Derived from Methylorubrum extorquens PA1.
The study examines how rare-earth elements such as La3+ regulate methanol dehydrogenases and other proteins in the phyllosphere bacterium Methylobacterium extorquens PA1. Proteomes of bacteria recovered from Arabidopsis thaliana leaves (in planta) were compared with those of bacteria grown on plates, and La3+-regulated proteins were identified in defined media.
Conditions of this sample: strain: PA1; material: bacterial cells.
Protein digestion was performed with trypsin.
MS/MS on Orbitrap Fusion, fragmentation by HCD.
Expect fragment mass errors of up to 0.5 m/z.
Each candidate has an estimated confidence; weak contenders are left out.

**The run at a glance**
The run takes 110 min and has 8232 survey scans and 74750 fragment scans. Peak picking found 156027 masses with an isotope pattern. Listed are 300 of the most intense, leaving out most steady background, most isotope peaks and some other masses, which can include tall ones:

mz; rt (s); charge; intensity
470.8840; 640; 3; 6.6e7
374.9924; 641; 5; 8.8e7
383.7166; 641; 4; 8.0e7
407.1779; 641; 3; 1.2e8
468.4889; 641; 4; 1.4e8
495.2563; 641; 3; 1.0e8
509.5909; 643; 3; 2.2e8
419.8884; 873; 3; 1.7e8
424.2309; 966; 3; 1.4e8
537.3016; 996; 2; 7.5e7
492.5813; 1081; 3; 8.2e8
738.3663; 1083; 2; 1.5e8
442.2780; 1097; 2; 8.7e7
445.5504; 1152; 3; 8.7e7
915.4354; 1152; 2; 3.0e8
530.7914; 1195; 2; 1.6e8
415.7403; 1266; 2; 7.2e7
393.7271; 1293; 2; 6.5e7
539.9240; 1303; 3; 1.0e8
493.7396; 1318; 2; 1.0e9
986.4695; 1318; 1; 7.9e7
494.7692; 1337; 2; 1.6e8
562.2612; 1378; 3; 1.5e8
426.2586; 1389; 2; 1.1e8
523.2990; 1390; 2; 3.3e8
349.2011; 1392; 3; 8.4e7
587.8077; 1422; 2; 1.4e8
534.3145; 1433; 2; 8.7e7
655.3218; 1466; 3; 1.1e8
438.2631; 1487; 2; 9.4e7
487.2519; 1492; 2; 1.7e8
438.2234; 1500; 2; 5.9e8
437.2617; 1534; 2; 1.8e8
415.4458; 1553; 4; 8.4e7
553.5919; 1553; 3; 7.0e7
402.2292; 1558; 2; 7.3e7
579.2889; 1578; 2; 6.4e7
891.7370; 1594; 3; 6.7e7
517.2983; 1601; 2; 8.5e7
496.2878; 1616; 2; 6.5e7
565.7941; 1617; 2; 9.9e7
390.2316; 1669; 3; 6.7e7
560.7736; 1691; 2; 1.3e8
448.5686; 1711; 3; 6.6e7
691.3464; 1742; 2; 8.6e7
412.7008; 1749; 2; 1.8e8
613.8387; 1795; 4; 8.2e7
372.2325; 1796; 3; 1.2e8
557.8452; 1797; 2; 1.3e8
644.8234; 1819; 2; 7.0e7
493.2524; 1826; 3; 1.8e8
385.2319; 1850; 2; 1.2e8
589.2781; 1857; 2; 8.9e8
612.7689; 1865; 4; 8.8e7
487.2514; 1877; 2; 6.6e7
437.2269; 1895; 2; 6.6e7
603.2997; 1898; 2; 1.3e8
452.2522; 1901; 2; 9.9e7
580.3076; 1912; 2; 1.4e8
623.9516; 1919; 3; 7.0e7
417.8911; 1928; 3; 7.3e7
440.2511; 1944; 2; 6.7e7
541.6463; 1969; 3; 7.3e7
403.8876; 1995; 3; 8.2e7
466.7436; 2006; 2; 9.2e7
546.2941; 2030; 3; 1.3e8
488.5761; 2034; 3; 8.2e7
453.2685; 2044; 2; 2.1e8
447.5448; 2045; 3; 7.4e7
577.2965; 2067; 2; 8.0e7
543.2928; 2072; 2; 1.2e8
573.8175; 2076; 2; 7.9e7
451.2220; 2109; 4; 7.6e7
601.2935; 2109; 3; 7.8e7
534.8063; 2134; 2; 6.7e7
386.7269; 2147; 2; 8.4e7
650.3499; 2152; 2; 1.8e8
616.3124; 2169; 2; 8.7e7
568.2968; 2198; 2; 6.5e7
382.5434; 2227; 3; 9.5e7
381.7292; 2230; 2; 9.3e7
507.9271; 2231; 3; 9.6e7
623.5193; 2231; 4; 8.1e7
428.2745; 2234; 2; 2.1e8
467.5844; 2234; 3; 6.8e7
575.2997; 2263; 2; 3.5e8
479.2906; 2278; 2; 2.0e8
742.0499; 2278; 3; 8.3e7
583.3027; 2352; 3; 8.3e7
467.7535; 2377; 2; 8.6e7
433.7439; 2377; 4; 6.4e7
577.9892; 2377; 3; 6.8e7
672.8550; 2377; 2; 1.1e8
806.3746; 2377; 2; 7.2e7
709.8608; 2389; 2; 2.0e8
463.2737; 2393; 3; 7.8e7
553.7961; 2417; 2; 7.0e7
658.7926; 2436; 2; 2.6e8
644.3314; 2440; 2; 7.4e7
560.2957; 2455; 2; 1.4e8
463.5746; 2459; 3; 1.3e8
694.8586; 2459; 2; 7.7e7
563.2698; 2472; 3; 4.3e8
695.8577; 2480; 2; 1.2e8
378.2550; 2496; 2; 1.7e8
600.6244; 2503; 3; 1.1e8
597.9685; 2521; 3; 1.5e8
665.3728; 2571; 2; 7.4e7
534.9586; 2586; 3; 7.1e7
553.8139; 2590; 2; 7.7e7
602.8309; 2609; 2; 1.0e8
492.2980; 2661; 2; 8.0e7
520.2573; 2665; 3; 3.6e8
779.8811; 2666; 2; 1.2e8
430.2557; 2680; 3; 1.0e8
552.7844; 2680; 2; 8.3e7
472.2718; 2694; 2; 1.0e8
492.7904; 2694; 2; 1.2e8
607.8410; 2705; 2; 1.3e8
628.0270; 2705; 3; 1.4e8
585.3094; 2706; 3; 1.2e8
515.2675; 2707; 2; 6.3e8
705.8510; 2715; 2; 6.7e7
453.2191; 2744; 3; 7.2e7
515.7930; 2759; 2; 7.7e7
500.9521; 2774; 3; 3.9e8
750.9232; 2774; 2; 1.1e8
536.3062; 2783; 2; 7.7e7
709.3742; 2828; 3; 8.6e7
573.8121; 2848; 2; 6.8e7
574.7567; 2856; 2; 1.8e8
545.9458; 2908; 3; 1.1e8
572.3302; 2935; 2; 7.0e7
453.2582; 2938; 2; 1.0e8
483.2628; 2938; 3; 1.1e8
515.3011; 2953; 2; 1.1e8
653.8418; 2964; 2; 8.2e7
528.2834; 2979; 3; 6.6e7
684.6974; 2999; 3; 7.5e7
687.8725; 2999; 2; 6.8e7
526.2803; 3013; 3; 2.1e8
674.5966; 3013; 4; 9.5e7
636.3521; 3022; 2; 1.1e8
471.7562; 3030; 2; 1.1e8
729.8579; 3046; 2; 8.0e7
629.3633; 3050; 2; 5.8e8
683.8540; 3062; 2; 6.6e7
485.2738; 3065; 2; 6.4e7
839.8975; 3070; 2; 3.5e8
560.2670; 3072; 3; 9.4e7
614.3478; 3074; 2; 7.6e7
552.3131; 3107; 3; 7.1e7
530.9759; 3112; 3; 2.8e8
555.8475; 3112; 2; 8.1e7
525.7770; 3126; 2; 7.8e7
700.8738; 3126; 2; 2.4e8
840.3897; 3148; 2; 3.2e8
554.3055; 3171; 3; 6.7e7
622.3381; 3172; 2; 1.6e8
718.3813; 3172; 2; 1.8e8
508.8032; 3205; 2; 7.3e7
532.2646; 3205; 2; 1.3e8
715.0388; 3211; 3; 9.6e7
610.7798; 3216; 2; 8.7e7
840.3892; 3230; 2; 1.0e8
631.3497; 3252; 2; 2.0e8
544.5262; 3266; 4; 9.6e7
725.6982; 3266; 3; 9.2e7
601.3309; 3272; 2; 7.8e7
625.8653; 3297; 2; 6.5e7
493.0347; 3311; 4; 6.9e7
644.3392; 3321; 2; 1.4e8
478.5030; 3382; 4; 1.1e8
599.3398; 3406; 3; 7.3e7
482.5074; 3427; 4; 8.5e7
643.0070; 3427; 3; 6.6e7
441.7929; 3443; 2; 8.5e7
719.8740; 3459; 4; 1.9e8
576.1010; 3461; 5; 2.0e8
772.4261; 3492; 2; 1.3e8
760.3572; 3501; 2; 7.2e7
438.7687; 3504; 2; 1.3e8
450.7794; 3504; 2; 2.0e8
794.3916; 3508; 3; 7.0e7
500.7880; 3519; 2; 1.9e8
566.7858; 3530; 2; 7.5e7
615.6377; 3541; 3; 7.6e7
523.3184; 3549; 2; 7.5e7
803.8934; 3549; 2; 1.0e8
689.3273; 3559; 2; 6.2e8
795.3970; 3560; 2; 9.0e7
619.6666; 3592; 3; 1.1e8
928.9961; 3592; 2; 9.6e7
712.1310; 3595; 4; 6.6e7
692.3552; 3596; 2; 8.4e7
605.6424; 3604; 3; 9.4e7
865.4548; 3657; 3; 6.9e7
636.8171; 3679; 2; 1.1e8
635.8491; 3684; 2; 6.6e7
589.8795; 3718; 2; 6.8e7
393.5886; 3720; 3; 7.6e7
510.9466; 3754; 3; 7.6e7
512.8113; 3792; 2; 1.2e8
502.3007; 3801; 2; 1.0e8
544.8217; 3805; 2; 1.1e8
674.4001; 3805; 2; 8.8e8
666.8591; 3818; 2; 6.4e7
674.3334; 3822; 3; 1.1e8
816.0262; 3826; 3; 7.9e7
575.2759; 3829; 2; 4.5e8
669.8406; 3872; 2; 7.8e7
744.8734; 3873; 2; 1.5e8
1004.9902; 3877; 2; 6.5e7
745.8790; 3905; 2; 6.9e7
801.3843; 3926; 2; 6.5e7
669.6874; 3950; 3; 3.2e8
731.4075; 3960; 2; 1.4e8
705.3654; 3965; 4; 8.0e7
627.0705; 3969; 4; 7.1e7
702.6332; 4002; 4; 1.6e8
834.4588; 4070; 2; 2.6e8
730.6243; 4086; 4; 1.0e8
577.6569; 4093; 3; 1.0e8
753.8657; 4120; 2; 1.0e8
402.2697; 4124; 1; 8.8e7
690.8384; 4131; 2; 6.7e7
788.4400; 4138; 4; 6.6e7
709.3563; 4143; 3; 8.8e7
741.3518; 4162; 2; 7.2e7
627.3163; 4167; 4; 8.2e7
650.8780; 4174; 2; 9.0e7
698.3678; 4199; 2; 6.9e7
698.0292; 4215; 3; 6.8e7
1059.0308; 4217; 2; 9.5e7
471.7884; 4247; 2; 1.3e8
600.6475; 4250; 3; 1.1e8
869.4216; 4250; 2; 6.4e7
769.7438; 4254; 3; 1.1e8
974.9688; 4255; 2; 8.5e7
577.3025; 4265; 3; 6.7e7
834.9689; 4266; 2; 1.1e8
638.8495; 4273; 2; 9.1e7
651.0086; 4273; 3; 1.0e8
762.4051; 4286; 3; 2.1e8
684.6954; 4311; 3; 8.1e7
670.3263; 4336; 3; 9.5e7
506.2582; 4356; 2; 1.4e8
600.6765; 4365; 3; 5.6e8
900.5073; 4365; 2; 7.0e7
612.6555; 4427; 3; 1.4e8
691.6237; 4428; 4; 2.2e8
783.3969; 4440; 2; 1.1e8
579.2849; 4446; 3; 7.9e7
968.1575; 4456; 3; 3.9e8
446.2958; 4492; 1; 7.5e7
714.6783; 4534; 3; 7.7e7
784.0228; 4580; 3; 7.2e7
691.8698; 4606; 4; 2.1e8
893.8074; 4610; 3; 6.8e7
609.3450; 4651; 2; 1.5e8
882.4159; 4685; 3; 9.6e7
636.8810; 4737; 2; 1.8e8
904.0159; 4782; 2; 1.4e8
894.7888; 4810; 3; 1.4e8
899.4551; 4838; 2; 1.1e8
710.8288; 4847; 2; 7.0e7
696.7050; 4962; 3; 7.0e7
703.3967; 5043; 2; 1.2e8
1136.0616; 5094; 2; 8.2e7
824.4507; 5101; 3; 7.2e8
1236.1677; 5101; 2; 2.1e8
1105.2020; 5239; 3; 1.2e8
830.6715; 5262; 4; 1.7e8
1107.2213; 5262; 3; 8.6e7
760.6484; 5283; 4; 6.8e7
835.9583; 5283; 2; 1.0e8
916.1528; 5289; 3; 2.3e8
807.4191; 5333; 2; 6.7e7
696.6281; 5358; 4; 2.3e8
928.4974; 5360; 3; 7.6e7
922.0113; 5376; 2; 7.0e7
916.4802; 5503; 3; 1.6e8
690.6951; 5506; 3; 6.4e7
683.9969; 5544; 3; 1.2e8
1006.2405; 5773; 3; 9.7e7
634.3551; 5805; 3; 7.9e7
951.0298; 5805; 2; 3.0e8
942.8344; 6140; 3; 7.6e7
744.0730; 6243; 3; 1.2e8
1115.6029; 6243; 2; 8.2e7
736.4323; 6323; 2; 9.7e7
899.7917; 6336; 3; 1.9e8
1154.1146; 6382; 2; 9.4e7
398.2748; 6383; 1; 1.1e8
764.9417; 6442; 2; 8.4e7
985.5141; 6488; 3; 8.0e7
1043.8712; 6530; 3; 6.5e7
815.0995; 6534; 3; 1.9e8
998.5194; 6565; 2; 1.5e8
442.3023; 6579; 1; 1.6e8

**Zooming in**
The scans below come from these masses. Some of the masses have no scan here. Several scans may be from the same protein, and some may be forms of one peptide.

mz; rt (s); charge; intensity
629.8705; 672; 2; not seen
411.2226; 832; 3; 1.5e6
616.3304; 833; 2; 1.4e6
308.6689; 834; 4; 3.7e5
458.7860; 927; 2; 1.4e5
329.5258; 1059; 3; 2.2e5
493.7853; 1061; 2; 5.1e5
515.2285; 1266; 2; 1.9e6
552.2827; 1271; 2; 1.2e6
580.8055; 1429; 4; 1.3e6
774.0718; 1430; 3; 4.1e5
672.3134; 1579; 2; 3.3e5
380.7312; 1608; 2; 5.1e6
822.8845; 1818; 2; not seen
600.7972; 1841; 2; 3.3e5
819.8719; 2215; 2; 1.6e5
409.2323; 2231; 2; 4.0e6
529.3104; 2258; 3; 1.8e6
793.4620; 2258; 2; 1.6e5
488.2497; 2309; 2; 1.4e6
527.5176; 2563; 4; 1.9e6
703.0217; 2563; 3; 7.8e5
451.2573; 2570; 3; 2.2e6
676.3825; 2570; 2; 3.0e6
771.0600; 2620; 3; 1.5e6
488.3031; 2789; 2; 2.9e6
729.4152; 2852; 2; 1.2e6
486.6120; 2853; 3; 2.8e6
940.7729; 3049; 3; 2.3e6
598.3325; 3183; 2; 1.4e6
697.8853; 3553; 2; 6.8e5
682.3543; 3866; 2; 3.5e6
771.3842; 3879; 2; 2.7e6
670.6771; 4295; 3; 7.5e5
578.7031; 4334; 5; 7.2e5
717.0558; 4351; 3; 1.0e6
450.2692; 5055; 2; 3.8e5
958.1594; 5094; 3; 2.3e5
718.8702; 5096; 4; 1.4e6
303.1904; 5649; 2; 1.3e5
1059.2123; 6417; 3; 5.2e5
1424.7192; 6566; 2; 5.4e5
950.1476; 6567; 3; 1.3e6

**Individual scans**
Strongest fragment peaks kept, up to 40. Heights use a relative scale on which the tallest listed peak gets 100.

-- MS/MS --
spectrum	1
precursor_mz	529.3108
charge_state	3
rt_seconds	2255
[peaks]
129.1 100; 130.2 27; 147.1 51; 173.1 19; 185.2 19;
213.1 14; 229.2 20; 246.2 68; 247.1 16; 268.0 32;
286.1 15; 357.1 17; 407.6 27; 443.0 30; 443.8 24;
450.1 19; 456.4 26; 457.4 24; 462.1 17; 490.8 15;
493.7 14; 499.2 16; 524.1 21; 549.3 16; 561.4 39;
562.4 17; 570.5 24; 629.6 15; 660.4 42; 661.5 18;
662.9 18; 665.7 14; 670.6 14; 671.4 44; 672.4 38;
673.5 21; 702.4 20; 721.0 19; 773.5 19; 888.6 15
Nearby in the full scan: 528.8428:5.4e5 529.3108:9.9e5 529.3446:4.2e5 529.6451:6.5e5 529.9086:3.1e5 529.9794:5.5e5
Peptide matches:
* KQAELKDIVVTDVK: almost certain, 99%
Source protein: RNA polymerase sigma factor RpoD (rpoD, A0A2N9AYB8, Methylorubrum extorquens)
Matched peaks: 129.1 [y1-H2O or b2²⁺], 246.2 [y2], 147.1 [y1], 660.4 [y6], 561.4 [y5], 407.6 [b7²⁺], 773.5 [y7], 661.5 [y6 iso1], 562.4 [y5 iso1], 888.6 [y8], 665.7 [y12²⁺]

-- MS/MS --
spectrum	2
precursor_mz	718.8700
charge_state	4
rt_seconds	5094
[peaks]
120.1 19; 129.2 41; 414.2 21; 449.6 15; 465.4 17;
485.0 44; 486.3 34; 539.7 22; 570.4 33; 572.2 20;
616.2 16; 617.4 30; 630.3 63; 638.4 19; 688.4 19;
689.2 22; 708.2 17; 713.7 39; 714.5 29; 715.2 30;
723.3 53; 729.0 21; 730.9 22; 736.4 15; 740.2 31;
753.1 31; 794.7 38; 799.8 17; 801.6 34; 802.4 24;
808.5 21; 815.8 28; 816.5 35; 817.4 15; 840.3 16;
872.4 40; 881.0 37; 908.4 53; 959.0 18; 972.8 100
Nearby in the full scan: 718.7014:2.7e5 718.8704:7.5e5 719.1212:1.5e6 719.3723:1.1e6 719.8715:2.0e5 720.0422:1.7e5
Peptide matches:
* [Gln->pyro-Glu]-QMLHEIGREPTPEELAEKLAMPLEK: almost certain, 99%
Source protein: RNA polymerase sigma factor RpoD (rpoD, A0A2N9AYB8, Methylorubrum extorquens)
Matched peaks: 972.8 [b17²⁺], 908.4 [b16²⁺], 129.2 [y1-H2O], 872.4 [b15²⁺], 713.7 [y19³⁺], 486.3 [y4], 801.6 [y7], 753.1 [b20³⁺], 617.4 [y5], 815.8 [b14²⁺], 539.7 [b9²⁺], 638.4 [b11²⁺], 688.4 [y6], 799.8 [y14²⁺], 465.4 [y8²⁺ or a4]

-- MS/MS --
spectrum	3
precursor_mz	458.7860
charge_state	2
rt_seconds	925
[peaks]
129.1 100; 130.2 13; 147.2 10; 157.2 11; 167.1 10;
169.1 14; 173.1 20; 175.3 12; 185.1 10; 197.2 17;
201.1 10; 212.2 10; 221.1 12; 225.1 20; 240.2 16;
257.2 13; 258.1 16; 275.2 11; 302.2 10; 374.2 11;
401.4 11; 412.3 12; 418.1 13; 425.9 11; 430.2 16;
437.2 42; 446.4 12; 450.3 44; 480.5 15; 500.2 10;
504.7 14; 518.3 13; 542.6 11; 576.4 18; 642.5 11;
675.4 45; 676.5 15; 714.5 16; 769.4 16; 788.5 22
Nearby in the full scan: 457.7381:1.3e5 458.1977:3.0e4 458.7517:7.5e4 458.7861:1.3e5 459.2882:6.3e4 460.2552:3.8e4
Peptide matches:
* KIVAMVQK: almost certain, 99%
Source protein: RNA polymerase sigma factor RpoD (rpoD, A0A2N9AYB8, Methylorubrum extorquens)
Matched peaks: 129.1 [y1-H2O], 675.4 [y6], 788.5 [y7], 225.1 [b2-NH3], 576.4 [y5], 258.1 [y2-NH3], 676.5 [y6 iso1], 257.2 [y2-H2O], 412.3 [b4], 642.5 [b6], 275.2 [y2], 374.2 [y3], 147.2 [y1]

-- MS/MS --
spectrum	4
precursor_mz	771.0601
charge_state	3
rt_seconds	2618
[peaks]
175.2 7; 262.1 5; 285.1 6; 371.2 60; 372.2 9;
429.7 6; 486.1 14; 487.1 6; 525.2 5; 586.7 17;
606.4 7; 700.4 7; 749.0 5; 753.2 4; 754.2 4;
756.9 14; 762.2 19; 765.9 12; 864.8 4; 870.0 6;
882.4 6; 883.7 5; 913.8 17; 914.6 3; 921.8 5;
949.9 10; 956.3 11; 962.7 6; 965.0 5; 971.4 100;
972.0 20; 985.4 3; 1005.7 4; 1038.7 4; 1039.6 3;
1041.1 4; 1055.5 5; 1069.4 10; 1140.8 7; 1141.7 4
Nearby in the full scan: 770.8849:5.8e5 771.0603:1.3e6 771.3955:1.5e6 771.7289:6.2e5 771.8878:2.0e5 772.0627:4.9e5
Peptide matches:
* [Carbamyl]-AVAVATPTTREPTDRTDDPVR: less likely, 25%
Source protein: RNA polymerase sigma factor RpoD (rpoD, A0A2N9AYB8, Methylorubrum extorquens), if the peptide is right
Matched peaks: 971.4 [b18²⁺], 371.2 [y3], 586.7 [y10²⁺], 913.8 [b17²⁺], 486.1 [y4], 956.3 [y8-NH3], 1069.4 [b20²⁺], 372.2 [y3 iso1], 175.2 [y1], 285.1 [b3], 429.7 [y7²⁺], 487.1 [y4 iso1], 754.2 [b8]

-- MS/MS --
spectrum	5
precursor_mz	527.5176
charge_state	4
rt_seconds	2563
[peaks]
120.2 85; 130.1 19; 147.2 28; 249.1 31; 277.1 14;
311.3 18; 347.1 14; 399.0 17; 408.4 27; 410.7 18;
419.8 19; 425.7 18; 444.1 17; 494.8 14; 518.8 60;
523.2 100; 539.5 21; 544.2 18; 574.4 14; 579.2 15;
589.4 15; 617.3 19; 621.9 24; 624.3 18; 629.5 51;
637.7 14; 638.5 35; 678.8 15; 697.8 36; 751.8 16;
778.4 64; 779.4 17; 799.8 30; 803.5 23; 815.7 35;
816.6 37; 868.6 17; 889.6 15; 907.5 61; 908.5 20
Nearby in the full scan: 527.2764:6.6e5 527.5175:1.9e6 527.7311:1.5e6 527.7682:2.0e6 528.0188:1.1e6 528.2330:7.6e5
Peptide matches:
* QMLHEIGREPTPEELAEK: highly likely, 90%
Source protein: RNA polymerase sigma factor RpoD (rpoD, A0A2N9AYB8, Methylorubrum extorquens)
Matched peaks: 523.2 [prec-H2O⁴⁺], 907.5 [b16-H2O²⁺], 815.7 [y7 or b14-H2O²⁺], 799.8 [y14²⁺], 147.2 [y1], 408.4 [y7²⁺], 130.1 [y1-NH3], 589.4 [y5], 579.2 [y15³⁺], 678.8 [y12²⁺], 347.1 [y3]

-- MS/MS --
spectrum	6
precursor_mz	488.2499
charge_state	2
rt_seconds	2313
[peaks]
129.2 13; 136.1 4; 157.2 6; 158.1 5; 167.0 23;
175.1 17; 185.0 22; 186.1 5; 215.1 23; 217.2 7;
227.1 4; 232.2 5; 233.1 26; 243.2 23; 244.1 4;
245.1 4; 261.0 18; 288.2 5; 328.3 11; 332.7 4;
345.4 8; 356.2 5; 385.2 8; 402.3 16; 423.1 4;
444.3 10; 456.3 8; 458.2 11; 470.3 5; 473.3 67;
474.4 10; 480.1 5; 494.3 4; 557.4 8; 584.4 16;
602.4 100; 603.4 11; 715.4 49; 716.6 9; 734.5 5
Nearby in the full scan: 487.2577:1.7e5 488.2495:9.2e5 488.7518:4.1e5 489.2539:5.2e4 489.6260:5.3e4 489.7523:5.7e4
Peptide matches:
* EMIEANLR: almost certain, 99%
Source protein: RNA polymerase sigma factor RpoD (rpoD, A0A2N9AYB8, Methylorubrum extorquens)
Matched peaks: 602.4 [y5], 473.3 [y4], 715.4 [y6], 233.1 [a2], 243.2 [b2-H2O], 261.0 [b2], 175.1 [y1], 402.3 [y3], 584.4 [y5-H2O], 603.4 [y5 iso1], 474.4 [y4 iso1], 716.6 [y6 iso1], 456.3 [y4-NH3], 385.2 [y3-NH3], 157.2 [y1-H2O], 356.2 [b3-H2O], 288.2 [y2]

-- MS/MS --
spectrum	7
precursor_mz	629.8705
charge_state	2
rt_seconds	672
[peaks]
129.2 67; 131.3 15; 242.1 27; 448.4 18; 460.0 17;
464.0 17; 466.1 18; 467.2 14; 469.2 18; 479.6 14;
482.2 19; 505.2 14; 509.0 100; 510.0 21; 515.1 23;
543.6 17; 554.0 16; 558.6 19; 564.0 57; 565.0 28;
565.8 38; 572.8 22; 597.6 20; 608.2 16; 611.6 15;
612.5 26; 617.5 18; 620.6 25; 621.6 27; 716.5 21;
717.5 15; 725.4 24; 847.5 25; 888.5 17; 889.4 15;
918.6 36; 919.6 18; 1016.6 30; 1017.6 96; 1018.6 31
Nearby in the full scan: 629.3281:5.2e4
Relative to scan 3, this peptide measures about 342.17 Da heavier. Moved by the same mass: scan 3's y2 to 617.5 (y5 here), y3 to 716.5 (y6 here), y5 to 918.6 (y8 here), y6 to 1017.6 (y9 here).
Peptide matches:
* KIVAMVQKGER: almost certain, 99%
Source protein: RNA polymerase sigma factor RpoD (rpoD, A0A2N9AYB8, Methylorubrum extorquens)
Matched peaks: 1017.6 [y9], 565.8 [y10²⁺], 918.6 [y8], 1018.6 [y9 iso1], 242.1 [b2], 847.5 [y7], 716.5 [y6], 617.5 [y5], 919.6 [y8 iso1], 460.0 [y8²⁺], 543.6 [b5]

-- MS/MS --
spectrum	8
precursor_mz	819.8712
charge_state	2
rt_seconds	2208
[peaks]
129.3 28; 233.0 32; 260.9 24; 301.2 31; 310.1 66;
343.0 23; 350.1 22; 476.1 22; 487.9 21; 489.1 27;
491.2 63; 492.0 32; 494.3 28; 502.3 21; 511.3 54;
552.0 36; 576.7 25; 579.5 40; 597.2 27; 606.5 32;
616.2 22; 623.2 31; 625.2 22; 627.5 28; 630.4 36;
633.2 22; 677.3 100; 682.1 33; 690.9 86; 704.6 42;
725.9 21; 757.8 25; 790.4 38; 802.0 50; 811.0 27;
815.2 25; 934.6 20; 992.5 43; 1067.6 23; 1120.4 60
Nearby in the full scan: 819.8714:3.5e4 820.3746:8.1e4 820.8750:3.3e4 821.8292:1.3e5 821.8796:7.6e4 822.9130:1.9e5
Peptide matches:
* GNSPYGATTIADGDGSR: almost certain, 99%
Source protein: NAD(P)H dehydrogenase (quinone) (Mext_4280, A9VY95, Methylorubrum extorquens)
Matched peaks: 677.3 [y7], 690.9 [y14²⁺], 491.2 [y5], 1120.4 [y12], 992.5 [y10], 790.4 [y8], 301.2 [y3-H2O], 811.0 [prec-H2O²⁺], 487.9 [y10-H2O²⁺], 502.3 [b5-NH3]

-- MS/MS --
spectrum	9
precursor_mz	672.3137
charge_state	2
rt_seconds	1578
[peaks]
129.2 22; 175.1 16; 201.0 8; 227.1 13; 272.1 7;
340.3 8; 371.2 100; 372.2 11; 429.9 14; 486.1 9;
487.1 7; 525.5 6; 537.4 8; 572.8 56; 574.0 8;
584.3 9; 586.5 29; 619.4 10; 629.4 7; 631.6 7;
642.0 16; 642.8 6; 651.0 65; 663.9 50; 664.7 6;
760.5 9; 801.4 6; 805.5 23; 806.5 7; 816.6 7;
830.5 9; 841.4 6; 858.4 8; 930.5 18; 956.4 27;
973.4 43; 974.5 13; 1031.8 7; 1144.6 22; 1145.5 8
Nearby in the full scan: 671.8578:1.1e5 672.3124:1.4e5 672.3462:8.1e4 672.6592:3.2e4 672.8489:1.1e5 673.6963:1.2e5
Peptide matches:
* [Carbamyl]-EPTDRTDDPVR: about even, 40%
Source protein: RNA polymerase sigma factor RpoD (rpoD, A0A2N9AYB8, Methylorubrum extorquens), if the peptide is right
Matched peaks: 371.2 [y3 or b3], 973.4 [y8], 586.5 [y10²⁺], 956.4 [b8-NH3 or y8-NH3], 175.1 [y1], 642.0 [b5], 429.9 [y7²⁺ or b7²⁺], 974.5 [y8 iso1], 486.1 [b4 or y4], 584.3 [y5-NH3], 858.4 [y7 or b7]

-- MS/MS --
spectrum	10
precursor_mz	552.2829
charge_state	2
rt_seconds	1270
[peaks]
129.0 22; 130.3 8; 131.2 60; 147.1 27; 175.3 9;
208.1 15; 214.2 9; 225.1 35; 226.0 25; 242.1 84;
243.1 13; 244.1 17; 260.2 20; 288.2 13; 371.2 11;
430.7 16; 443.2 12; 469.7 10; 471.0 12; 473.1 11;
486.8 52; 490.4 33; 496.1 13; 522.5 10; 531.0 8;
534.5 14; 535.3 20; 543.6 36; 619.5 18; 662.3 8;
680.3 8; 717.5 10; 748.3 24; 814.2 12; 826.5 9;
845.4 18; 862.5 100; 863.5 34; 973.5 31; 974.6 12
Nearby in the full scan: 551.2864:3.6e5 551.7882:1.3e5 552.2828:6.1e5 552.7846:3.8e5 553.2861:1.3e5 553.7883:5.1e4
Peptide matches:
* LQNEETELK: almost certain, 99%
Source protein: RNA polymerase sigma factor RpoD (rpoD, A0A2N9AYB8, Methylorubrum extorquens)
Matched peaks: 862.5 [y7], 242.1 [b2], 543.6 [prec-H2O²⁺], 225.1 [b2-NH3], 863.5 [y7 iso1], 490.4 [y4], 147.1 [y1], 748.3 [y6], 129.0 [y1-H2O], 260.2 [y2], 619.5 [y5], 845.4 [y7-NH3], 496.1 [y8²⁺], 371.2 [y3-H2O], 826.5 [b7-H2O], 214.2 [a2]

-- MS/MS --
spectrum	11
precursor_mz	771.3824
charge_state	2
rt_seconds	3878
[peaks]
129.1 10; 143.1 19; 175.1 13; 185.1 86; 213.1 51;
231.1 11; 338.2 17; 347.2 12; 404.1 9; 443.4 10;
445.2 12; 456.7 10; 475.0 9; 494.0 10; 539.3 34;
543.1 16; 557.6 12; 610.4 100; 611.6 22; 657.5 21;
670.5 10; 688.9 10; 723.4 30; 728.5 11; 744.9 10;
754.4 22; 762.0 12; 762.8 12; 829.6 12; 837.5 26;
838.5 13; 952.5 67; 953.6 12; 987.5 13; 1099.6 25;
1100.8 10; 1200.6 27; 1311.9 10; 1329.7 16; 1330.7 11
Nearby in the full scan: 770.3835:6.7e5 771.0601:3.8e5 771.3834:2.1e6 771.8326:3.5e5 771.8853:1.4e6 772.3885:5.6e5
Peptide matches:
* VLETFDNIASNYR: almost certain, 99%
Source protein: RNA polymerase sigma factor RpoD (rpoD, A0A2N9AYB8, Methylorubrum extorquens)
Matched peaks: 610.4 [y5], 185.1 [a2], 952.5 [y8], 213.1 [b2], 539.3 [y4], 723.4 [y6], 1200.6 [y10], 837.5 [y7], 1099.6 [y9], 338.2 [y2], 1329.7 [y11], 175.1 [y1], 838.5 [y7 iso1], 953.6 [y8 iso1], 1330.7 [y11 iso1], 443.4 [b4]

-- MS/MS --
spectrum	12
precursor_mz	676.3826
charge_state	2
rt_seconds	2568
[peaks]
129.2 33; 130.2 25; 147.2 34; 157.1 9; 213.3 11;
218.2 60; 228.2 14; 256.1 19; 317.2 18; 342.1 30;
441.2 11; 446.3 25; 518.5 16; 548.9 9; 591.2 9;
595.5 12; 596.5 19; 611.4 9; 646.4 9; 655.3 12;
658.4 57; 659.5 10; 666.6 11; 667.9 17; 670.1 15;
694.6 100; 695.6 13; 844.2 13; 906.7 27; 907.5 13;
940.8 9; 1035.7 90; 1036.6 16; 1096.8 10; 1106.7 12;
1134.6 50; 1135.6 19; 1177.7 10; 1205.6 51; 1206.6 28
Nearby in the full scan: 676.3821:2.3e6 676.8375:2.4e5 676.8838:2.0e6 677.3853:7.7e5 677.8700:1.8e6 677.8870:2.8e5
Peptide matches:
* RVPELVPDEVAK: almost certain, 99%
Source protein: NAD(P)H dehydrogenase (quinone) (Mext_4280, A9VY95, Methylorubrum extorquens)
Matched peaks: 694.6 [b6], 1035.7 [b9], 218.2 [y2], 658.4 [y6], 1205.6 [b11], 1134.6 [b10], 147.2 [y1], 129.2 [a1], 1206.6 [b11 iso1], 906.7 [b8], 446.3 [y4], 1135.6 [b10 iso1], 256.1 [b2], 317.2 [y3], 1036.6 [b9 iso1], 518.5 [b9²⁺], 228.2 [a2], 907.5 [b8 iso1], 695.6 [b6 iso1], 595.5 [b5], 1096.8 [y10], 659.5 [y6 iso1], 1177.7 [y11-H2O or a11], 548.9 [y10²⁺]

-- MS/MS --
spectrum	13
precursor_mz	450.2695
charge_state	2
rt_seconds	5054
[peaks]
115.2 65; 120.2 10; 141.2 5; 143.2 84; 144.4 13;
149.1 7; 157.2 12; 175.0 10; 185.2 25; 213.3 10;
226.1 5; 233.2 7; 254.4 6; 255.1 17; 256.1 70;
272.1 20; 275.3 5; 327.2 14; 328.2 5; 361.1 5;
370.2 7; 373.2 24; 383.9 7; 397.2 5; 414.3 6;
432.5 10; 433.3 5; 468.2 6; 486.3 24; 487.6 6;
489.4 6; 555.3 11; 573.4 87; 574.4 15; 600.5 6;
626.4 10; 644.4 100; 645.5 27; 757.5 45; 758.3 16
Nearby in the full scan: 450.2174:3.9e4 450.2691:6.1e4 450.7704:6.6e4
Peptide matches:
* [Carbamyl]-VLASLTPR: highly likely, 90%
Source protein: RNA polymerase sigma factor RpoD (rpoD, A0A2N9AYB8, Methylorubrum extorquens)
Matched peaks: 644.4 [y6], 573.4 [y5], 143.2 [b1], 256.1 [b2], 115.2 [a1], 757.5 [y7], 645.5 [y6 iso1], 373.2 [y3], 486.3 [y4], 272.1 [y2], 255.1 [y2-NH3], 574.4 [y5 iso1], 327.2 [b3], 157.2 [y1-H2O], 555.3 [y5-H2O], 626.4 [y6-H2O], 175.0 [y1], 468.2 [y4-H2O], 414.3 [b4]

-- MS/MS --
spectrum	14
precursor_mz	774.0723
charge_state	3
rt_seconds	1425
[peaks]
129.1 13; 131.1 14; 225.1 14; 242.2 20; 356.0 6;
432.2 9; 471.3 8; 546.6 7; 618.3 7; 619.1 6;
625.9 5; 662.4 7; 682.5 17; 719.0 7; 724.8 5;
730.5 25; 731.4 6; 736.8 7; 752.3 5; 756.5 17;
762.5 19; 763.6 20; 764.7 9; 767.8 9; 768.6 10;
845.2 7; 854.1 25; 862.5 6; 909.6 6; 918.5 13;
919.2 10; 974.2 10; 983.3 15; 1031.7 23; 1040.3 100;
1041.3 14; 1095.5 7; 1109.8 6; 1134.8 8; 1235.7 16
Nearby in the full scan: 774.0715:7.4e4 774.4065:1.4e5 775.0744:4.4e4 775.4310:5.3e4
Peptide matches:
* LQNEETELKTGGGTVTSAQTKK: highly likely, 90%
Source protein: RNA polymerase sigma factor RpoD (rpoD, A0A2N9AYB8, Methylorubrum extorquens)
Matched peaks: 1040.3 [y20²⁺], 854.1 [y17²⁺], 242.2 [b2], 763.6 [y7], 682.5 [y14²⁺], 1235.7 [y13], 983.3 [y19²⁺], 225.1 [b2-NH3], 129.1 [y1-H2O], 918.5 [y18²⁺], 768.6 [prec-H2O³⁺], 974.2 [y19-H2O²⁺], 764.7 [y7 iso1], 432.2 [y8²⁺], 1134.8 [y12], 736.8 [y21³⁺], 845.2 [y17-H2O²⁺], 618.3 [y13²⁺], 662.4 [y6], 862.5 [y8]

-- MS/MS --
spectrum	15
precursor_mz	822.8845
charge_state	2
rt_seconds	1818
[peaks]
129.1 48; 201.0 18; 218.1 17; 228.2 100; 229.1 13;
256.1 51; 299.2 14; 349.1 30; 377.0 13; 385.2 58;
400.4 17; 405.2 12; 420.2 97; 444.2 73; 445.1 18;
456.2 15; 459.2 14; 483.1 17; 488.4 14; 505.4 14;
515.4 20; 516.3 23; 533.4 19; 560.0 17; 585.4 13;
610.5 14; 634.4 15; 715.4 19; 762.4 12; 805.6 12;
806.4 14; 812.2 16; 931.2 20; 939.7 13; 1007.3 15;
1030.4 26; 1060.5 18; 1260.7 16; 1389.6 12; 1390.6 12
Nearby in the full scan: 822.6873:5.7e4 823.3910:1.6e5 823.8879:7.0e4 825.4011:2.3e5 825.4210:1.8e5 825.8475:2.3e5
Peptide matches:
* [Carbamidomethyl]-VVEAEESEEAAPEAK: more likely than not, 70%
Source protein: RNA polymerase sigma factor RpoD (rpoD, A0A2N9AYB8, Methylorubrum extorquens), if the peptide is right
Matched peaks: 228.2 [a2], 444.2 [y4], 385.2 [b3], 256.1 [b2], 129.1 [a1], 349.1 [y7-H2O²⁺], 515.4 [y5], 715.4 [y7], 445.1 [y4 iso1], 201.0 [y2-NH3], 1060.5 [y10], 218.1 [y2], 1260.7 [y12], 456.2 [b4], 585.4 [b5], 1389.6 [y13], 1390.6 [y13 iso1]

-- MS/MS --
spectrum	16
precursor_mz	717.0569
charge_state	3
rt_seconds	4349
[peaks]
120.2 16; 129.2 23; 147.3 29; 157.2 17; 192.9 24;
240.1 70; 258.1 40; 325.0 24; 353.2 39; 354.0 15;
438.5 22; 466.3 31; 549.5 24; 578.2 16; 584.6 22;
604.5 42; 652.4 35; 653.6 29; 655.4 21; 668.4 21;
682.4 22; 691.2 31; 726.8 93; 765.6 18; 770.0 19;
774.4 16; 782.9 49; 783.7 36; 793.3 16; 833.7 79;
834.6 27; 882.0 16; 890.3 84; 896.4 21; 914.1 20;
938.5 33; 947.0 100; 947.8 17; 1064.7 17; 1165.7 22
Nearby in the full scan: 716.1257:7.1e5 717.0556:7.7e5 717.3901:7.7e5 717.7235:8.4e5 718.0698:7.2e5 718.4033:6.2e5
Peptide matches:
* EQILTLASETGLQIGEYRK: almost certain, 99%
Source protein: RNA polymerase sigma factor RpoD (rpoD, A0A2N9AYB8, Methylorubrum extorquens)
Matched peaks: 726.8 [y13²⁺], 890.3 [y16²⁺], 833.7 [y15²⁺], 240.1 [b2-H2O], 782.9 [y14²⁺], 258.1 [b2], 353.2 [b3-H2O], 652.4 [y5], 691.2 [y12²⁺], 466.3 [y3], 147.3 [y1], 129.2 [y1-H2O], 765.6 [y6]

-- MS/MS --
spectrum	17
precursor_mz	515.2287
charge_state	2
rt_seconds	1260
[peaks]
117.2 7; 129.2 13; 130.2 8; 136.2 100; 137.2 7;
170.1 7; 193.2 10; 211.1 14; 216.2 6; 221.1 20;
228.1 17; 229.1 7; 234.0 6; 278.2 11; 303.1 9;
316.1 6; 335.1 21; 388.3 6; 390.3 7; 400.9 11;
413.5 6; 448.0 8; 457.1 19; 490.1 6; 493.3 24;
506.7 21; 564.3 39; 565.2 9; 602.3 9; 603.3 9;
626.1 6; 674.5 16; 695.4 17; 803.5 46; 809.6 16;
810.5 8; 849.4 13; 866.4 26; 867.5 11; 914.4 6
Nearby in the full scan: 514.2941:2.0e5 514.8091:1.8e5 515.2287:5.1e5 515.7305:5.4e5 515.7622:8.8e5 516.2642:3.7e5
Peptide matches:
* YGNMASQMK: almost certain, 99%
Source protein: NAD(P)H dehydrogenase (quinone) (Mext_4280, A9VY95, Methylorubrum extorquens)
Matched peaks: 564.3 [y5], 866.4 [y8], 493.3 [y4], 335.1 [b3], 221.1 [b2], 695.4 [y6], 129.2 [y1-H2O], 849.4 [y8-NH3], 278.2 [y2], 867.5 [y8 iso1], 193.2 [a2], 565.2 [y5 iso1], 388.3 [y3-H2O]

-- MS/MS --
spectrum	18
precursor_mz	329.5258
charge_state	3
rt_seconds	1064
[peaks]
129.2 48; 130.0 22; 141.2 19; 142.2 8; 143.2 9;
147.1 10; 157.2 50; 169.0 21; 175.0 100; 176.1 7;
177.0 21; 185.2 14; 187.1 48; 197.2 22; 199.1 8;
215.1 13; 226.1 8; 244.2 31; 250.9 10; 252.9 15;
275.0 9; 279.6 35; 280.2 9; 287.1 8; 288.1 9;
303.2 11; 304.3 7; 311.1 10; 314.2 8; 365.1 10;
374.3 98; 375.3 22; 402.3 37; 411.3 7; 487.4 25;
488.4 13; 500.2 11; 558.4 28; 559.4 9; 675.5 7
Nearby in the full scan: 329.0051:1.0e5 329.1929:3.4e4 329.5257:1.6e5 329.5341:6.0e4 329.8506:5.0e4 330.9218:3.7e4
Peptide matches:
* EGEIAIAKR: almost certain, 99%
Source protein: RNA polymerase sigma factor RpoD (rpoD, A0A2N9AYB8, Methylorubrum extorquens)
Matched peaks: 175.0 [y1], 374.3 [y3], 157.2 [y1-H2O], 187.1 [b2], 279.6 [y5²⁺], 244.2 [y4²⁺], 558.4 [y5], 487.4 [y4], 375.3 [y3 iso1], 169.0 [b2-H2O], 215.1 [b4²⁺], 500.2 [b5], 303.2 [y2], 250.9 [b5²⁺], 559.4 [y5 iso1], 288.1 [a3]

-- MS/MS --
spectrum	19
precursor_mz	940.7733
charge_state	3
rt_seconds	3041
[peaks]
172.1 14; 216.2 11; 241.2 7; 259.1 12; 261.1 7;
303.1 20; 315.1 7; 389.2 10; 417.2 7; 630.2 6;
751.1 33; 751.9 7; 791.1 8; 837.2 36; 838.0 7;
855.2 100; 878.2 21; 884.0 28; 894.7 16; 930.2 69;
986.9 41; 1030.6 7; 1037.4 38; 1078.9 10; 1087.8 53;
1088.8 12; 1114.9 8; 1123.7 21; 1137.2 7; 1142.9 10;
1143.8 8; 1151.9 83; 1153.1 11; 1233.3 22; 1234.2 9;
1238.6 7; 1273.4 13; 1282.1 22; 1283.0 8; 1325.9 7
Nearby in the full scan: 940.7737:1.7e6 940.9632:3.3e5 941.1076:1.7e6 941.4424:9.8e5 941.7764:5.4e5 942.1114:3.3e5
Peptide matches:
* GNSPYGATTIADGDGSRQPSEVELDGAR: highly likely, 90%
Source protein: NAD(P)H dehydrogenase (quinone) (Mext_4280, A9VY95, Methylorubrum extorquens)
Matched peaks: 855.2 [y25³⁺], 1151.9 [y23²⁺], 930.2 [y18²⁺], 1087.8 [y21²⁺], 986.9 [y19²⁺], 1037.4 [y20²⁺], 837.2 [y16²⁺], 751.1 [y14²⁺], 884.0 [y26³⁺], 1282.1 [y25²⁺], 1233.3 [y24²⁺], 303.1 [y3], 894.7 [y17²⁺], 172.1 [b2], 259.1 [b3], 1142.9 [y23-H2O²⁺ or y23-NH3²⁺], 1078.9 [y21-H2O²⁺ or y21-NH3²⁺], 241.2 [b3-H2O], 630.2 [b7-NH3]

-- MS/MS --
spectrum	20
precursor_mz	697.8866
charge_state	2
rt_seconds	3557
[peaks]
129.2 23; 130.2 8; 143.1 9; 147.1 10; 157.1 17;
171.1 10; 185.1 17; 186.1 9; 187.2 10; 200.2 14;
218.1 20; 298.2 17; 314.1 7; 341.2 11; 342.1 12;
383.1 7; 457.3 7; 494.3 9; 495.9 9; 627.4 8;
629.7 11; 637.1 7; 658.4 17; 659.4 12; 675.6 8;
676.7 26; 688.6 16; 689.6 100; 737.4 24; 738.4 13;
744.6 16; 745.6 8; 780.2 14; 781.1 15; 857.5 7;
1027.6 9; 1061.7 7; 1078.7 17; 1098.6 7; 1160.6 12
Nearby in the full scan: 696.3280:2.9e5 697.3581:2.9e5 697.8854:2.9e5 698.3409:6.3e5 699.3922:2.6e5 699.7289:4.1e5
Peptide matches: unidentified

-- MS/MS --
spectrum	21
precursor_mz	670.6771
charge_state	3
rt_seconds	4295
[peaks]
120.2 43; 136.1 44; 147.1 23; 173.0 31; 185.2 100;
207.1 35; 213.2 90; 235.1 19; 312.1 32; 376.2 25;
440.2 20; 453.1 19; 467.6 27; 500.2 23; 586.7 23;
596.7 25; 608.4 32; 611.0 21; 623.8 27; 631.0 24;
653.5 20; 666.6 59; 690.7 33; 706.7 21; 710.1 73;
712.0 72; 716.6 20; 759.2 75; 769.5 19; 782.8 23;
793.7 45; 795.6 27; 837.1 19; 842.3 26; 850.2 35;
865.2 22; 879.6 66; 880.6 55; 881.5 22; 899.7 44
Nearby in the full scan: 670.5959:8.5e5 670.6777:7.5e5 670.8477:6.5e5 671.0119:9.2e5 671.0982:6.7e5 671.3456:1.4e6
Peptide matches:
* VLVLYYSSWGHVEQMAK: almost certain, 99%
Source protein: NAD(P)H dehydrogenase (quinone) (Mext_4280, A9VY95, Methylorubrum extorquens)
Matched peaks: 185.2 [a2], 213.2 [b2], 712.0 [y12²⁺], 793.7 [y13²⁺], 899.7 [y15²⁺], 136.1 [immonium Y], 850.2 [y14²⁺], 312.1 [b3], 842.3 [y7], 376.2 [b6²⁺], 586.7 [y10²⁺], 147.1 [y1], 653.5 [b11²⁺]

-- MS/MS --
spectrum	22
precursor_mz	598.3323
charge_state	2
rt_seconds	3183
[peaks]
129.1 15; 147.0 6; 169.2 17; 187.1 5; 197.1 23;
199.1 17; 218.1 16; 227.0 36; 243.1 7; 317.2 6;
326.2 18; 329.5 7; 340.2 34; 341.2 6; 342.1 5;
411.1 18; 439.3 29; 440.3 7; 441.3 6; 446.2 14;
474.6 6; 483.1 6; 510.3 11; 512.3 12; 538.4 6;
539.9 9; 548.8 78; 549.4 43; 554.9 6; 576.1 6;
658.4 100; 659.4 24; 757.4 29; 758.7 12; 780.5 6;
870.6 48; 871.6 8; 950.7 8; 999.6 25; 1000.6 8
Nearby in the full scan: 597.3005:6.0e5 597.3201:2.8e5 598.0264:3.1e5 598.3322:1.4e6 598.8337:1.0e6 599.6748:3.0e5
Relative to scan 12, the neutral mass is about 156.10 Da lighter. Recurring here: that scan's y1, y2, y3, y4, y6 and y10²⁺. Shifted by that mass: that scan's b5 to 439.3 (b4 here), b6 to 538.4 (b5 here).
Peptide matches:
* VPELVPDEVAK: almost certain, 99%
Source protein: NAD(P)H dehydrogenase (quinone) (Mext_4280, A9VY95, Methylorubrum extorquens)
Matched peaks: 658.4 [y6], 548.8 [y10²⁺], 870.6 [y8], 439.3 [b4], 757.4 [y7], 999.6 [y9], 659.4 [y6 iso1], 197.1 [b2], 326.2 [b3], 169.2 [a2], 218.1 [y2], 129.1 [y1-H2O], 446.2 [y4], 510.3 [a5], 539.9 [y10-H2O²⁺], 871.6 [y8 iso1], 1000.6 [y9 iso1], 440.3 [b4 iso1], 317.2 [y3], 147.0 [y1], 538.4 [b5]

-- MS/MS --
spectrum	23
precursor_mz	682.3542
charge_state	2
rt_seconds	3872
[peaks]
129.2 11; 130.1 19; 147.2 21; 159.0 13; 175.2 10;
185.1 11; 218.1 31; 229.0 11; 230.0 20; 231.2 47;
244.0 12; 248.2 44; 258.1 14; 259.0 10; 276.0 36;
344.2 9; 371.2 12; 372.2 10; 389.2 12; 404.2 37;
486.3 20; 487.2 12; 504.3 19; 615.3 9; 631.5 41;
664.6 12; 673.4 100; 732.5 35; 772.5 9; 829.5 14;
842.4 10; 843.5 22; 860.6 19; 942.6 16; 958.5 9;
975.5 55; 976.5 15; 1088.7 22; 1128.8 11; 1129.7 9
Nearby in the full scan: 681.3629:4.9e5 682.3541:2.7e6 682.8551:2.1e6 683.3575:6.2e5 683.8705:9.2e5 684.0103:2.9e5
Peptide matches:
* QFIDQTGGLWAK: almost certain, 99%
Source protein: NAD(P)H dehydrogenase (quinone) (Mext_4280, A9VY95, Methylorubrum extorquens)
Matched peaks: 673.4 [prec-H2O²⁺], 975.5 [y9], 248.2 [a2], 631.5 [y6], 404.2 [y3], 276.0 [b2], 732.5 [y7], 218.1 [y2], 843.5 [y8-NH3], 1088.7 [y10], 147.2 [y1], 486.3 [b4-H2O], 504.3 [b4], 860.6 [y8], 130.1 [y1-NH3], 942.6 [b9-H2O], 976.5 [y9 iso1], 829.5 [b8-H2O], 258.1 [b2-H2O], 159.0 [immonium W], 371.2 [b3-H2O], 389.2 [b3], 129.2 [y1-H2O], 842.4 [y8-H2O], 615.3 [b5-NH3], 958.5 [y9-NH3], 772.5 [b7-H2O]

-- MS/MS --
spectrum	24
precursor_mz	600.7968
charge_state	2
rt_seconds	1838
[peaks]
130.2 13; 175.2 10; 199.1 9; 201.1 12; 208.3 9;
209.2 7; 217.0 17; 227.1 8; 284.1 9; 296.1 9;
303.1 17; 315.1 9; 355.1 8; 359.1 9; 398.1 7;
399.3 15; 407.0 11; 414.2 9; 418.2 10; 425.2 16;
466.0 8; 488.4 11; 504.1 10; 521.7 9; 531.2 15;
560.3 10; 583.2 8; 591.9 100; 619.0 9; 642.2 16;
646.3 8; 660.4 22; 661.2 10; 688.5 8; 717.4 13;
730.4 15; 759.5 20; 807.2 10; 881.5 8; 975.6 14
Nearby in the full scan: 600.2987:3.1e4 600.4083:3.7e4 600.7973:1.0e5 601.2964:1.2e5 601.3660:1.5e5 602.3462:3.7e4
Peptide matches:
* QPSEVELDGAR: almost certain, 99%
Source protein: NAD(P)H dehydrogenase (quinone) (Mext_4280, A9VY95, Methylorubrum extorquens)
Matched peaks: 591.9 [prec-H2O²⁺], 660.4 [y6], 759.5 [y7], 303.1 [y3], 425.2 [b4-NH3], 531.2 [y5], 975.6 [y9], 488.4 [y9²⁺], 418.2 [y4], 175.2 [y1], 661.2 [y6 iso1], 296.1 [b3-NH3], 414.2 [a4], 208.3 [b2-H2O], 881.5 [b8-NH3]

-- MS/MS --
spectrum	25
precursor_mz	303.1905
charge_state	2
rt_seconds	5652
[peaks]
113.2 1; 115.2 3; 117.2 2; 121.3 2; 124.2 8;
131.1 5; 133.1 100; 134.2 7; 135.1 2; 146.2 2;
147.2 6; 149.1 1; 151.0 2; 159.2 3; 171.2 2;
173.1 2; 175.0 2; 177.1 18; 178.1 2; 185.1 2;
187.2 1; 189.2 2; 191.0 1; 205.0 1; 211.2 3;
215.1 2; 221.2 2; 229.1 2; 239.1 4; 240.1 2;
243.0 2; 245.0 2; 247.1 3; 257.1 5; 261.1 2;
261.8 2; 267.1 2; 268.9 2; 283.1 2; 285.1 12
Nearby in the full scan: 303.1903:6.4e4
Peptide matches: unknown

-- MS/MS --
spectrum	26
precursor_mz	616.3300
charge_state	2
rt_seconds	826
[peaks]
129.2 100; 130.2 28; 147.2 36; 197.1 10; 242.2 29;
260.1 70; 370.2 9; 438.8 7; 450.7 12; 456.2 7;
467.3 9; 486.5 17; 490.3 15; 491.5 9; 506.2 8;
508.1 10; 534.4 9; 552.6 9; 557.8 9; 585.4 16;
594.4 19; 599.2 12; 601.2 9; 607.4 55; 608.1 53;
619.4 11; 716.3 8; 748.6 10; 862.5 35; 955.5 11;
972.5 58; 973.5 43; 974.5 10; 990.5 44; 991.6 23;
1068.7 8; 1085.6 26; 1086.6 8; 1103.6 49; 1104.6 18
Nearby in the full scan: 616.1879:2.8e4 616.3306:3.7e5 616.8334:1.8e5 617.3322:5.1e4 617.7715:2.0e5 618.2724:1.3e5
Compared with scan 10, this peptide measures about 128.09 Da heavier. Recurring here: scan 10's y1, y2, y4, y5 and y7. Moved by the same mass: that scan's b2 to 370.2 (b3 here).
Peptide matches:
* KLQNEETELK: almost certain, 99%
Source protein: RNA polymerase sigma factor RpoD (rpoD, A0A2N9AYB8, Methylorubrum extorquens)
Matched peaks: 129.2 [y1-H2O], 260.1 [y2], 972.5 [b8], 607.4 [prec-H2O²⁺], 1103.6 [y9], 990.5 [y8], 973.5 [b8 iso1], 147.2 [y1], 862.5 [y7], 242.2 [b2], 1085.6 [b9], 991.6 [y8 iso1], 1104.6 [y9 iso1], 585.4 [a5], 490.3 [y4], 619.4 [y5], 955.5 [b8-NH3], 467.3 [b4-NH3], 370.2 [b3], 552.6 [y9²⁺], 456.2 [a4]

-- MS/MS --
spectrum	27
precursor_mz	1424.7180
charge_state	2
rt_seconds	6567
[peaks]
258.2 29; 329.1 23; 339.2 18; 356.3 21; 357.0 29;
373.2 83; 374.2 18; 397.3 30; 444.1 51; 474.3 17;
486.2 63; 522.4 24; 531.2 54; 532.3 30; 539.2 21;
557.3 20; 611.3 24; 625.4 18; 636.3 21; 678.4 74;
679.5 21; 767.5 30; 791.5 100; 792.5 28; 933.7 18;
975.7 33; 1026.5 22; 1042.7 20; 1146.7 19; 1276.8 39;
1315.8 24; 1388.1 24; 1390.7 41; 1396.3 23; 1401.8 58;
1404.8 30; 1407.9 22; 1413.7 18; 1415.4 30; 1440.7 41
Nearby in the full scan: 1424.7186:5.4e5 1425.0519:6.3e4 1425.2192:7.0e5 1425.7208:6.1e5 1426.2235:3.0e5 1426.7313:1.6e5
Peptide matches:
* LDQEAPIATVEELADYDAIIFGTPTR: highly likely, 90%
Source protein: NAD(P)H dehydrogenase (quinone) (Mext_4280, A9VY95, Methylorubrum extorquens)
Matched peaks: 791.5 [y7], 373.2 [y3], 678.4 [y6], 486.2 [b4], 531.2 [y5], 975.7 [y9], 767.5 [b7], 258.2 [y2-H2O], 357.0 [b3], 792.5 [y7 iso1], 329.1 [a3], 539.2 [b5-H2O], 636.3 [b6-H2O], 679.5 [y6 iso1], 557.3 [b5], 1146.7 [y21²⁺], 339.2 [b3-H2O], 374.2 [y3 iso1], 474.3 [y4]

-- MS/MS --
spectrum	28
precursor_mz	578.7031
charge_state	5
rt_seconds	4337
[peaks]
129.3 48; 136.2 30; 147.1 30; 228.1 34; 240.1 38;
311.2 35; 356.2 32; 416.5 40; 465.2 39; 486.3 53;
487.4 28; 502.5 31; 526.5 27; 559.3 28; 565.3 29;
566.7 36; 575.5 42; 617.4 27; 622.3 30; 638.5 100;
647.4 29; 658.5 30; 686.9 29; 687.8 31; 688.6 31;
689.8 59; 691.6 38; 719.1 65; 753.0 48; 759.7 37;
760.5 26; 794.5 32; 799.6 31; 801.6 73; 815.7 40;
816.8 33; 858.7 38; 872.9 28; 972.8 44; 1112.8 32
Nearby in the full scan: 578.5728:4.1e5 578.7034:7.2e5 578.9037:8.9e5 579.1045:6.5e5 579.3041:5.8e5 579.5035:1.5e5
Compared with scan 2, this peptide measures about 17.03 Da heavier. The peaks in common include scan 2's y4, y5, y7 and y14²⁺.
Peptide matches:
* QMLHEIGREPTPEELAEKLAMPLEK: almost certain, 99%
Source protein: RNA polymerase sigma factor RpoD (rpoD, A0A2N9AYB8, Methylorubrum extorquens)
Matched peaks: 801.6 [y7], 486.3 [y4], 129.3 [y1-H2O], 575.5 [prec-H2O⁵⁺], 794.5 [y21³⁺], 799.6 [y14²⁺], 147.1 [y1], 622.3 [b5-NH3 or y11²⁺], 565.3 [y10²⁺], 617.4 [y5]

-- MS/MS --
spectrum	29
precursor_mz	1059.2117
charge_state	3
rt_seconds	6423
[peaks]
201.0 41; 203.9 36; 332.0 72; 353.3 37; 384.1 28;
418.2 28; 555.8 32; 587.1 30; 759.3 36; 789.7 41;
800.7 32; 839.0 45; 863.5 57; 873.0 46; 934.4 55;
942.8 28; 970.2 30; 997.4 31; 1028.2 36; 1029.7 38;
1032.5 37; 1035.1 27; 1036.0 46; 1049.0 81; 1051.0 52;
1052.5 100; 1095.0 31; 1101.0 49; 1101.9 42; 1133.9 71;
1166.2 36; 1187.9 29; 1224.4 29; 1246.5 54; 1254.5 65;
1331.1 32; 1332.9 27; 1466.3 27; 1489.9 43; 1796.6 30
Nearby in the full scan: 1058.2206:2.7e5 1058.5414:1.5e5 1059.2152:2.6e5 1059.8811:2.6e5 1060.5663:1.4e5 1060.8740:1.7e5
Peptide matches:
* EAMIAGLC[Carbamidomethyl]ESPLTFQAIIIWRDELVDGK: about even, 55%
Source protein: RNA polymerase sigma factor RpoD (rpoD, A0A2N9AYB8, Methylorubrum extorquens), if the peptide is right
Matched peaks: 332.0 [b3], 1254.5 [b12-H2O], 1101.0 [y19²⁺], 201.0 [b2], 1029.7 [b19²⁺], 203.9 [y2], 1331.1 [y23²⁺], 418.2 [y4], 942.8 [y25-H2O³⁺]

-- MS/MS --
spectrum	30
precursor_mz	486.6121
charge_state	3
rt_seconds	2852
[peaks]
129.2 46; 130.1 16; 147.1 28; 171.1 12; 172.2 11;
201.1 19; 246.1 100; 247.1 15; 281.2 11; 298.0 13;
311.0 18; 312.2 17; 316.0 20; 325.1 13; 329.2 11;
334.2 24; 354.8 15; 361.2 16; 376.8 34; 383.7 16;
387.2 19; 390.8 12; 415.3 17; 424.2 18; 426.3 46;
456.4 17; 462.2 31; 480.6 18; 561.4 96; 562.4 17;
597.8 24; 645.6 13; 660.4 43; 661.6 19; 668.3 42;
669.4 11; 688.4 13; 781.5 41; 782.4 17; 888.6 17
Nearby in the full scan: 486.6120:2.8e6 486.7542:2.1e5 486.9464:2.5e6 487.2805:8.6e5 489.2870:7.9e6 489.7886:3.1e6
Against scan 1, this peptide measures about 128.10 Da lighter. Shared peaks include that scan's y1, y2, y5, y6 and y8.
Peptide matches:
* QAELKDIVVTDVK: almost certain, 99%
Source protein: RNA polymerase sigma factor RpoD (rpoD, A0A2N9AYB8, Methylorubrum extorquens)
Matched peaks: 246.1 [y2], 561.4 [y5], 660.4 [y6], 462.2 [y4], 147.1 [y1], 597.8 [b11-H2O²⁺], 661.6 [y6 iso1], 387.2 [y7²⁺], 424.2 [b4-H2O], 480.6 [prec-H2O³⁺], 562.4 [y5 iso1], 888.6 [y8], 361.2 [y3], 390.8 [b7-H2O²⁺], 329.2 [b3], 281.2 [y5²⁺]

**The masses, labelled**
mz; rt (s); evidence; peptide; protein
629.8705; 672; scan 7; KIVAMVQKGER; rpoD
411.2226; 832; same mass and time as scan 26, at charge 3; KLQNEETELK; rpoD
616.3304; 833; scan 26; KLQNEETELK; rpoD
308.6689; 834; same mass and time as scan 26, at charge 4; KLQNEETELK; rpoD
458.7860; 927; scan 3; KIVAMVQK; rpoD
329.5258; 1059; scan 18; EGEIAIAKR; rpoD
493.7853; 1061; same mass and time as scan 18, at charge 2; EGEIAIAKR; rpoD
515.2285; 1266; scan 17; YGNMASQMK; Mext_4280
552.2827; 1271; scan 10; LQNEETELK; rpoD
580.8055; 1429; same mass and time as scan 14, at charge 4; LQNEETELKTGGGTVTSAQTKK; rpoD
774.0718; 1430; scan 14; LQNEETELKTGGGTVTSAQTKK; rpoD
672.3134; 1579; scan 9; [Carbamyl]-EPTDRTDDPVR (only a guess); rpoD, if the peptide is right
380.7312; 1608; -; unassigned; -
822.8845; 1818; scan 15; [Carbamidomethyl]-VVEAEESEEAAPEAK (uncertain); rpoD, if the peptide is right
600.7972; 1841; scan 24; QPSEVELDGAR; Mext_4280
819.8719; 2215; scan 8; GNSPYGATTIADGDGSR; Mext_4280
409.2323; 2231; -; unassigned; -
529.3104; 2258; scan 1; KQAELKDIVVTDVK; rpoD
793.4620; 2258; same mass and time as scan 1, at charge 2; KQAELKDIVVTDVK; rpoD
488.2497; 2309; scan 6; EMIEANLR; rpoD
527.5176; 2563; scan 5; QMLHEIGREPTPEELAEK; rpoD
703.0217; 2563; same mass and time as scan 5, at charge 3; QMLHEIGREPTPEELAEK; rpoD
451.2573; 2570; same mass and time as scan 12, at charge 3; RVPELVPDEVAK; Mext_4280
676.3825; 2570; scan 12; RVPELVPDEVAK; Mext_4280
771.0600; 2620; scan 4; [Carbamyl]-AVAVATPTTREPTDRTDDPVR (only a guess); rpoD, if the peptide is right
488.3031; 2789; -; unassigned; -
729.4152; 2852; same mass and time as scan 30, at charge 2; QAELKDIVVTDVK; rpoD
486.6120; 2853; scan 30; QAELKDIVVTDVK; rpoD
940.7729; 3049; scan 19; GNSPYGATTIADGDGSRQPSEVELDGAR; Mext_4280
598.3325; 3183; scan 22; VPELVPDEVAK; Mext_4280
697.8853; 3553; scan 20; unassigned; -
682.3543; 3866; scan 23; QFIDQTGGLWAK; Mext_4280
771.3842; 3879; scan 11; VLETFDNIASNYR; rpoD
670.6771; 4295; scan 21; VLVLYYSSWGHVEQMAK; Mext_4280
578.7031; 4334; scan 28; QMLHEIGREPTPEELAEKLAMPLEK; rpoD
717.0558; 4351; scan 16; EQILTLASETGLQIGEYRK; rpoD
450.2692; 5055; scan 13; [Carbamyl]-VLASLTPR; rpoD
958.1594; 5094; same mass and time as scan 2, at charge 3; [Gln->pyro-Glu]-QMLHEIGREPTPEELAEKLAMPLEK; rpoD
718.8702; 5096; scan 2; [Gln->pyro-Glu]-QMLHEIGREPTPEELAEKLAMPLEK; rpoD
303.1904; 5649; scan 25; unassigned; -
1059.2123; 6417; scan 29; EAMIAGLC[Carbamidomethyl]ESPLTFQAIIIWRDELVDGK (uncertain); rpoD, if the peptide is right
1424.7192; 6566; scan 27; LDQEAPIATVEELADYDAIIFGTPTR; Mext_4280
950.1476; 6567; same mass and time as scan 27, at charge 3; LDQEAPIATVEELADYDAIIFGTPTR; Mext_4280

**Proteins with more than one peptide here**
- Scans 1, 2, 3, 5, 6, 7, 10, 11, 13, 14, 16, 18, 26, 28 and 30: 14 peptides of RNA polymerase sigma factor RpoD (rpoD, A0A2N9AYB8, Methylorubrum extorquens). These scans cover residues 151-159, 259-271, 275-310, 395-423, 431-438, 522-546 and 600-607 of its 666 residues. Scans 4, 9, 15 and 29 may belong here too.
- Scans 8, 12, 17, 19, 21, 22, 23, 24 and 27: 9 peptides of NAD(P)H dehydrogenase (quinone) (Mext_4280, A9VY95, Methylorubrum extorquens). These scans cover residues 4-20, 37-48, 54-100 and 157-184 of its 199 residues.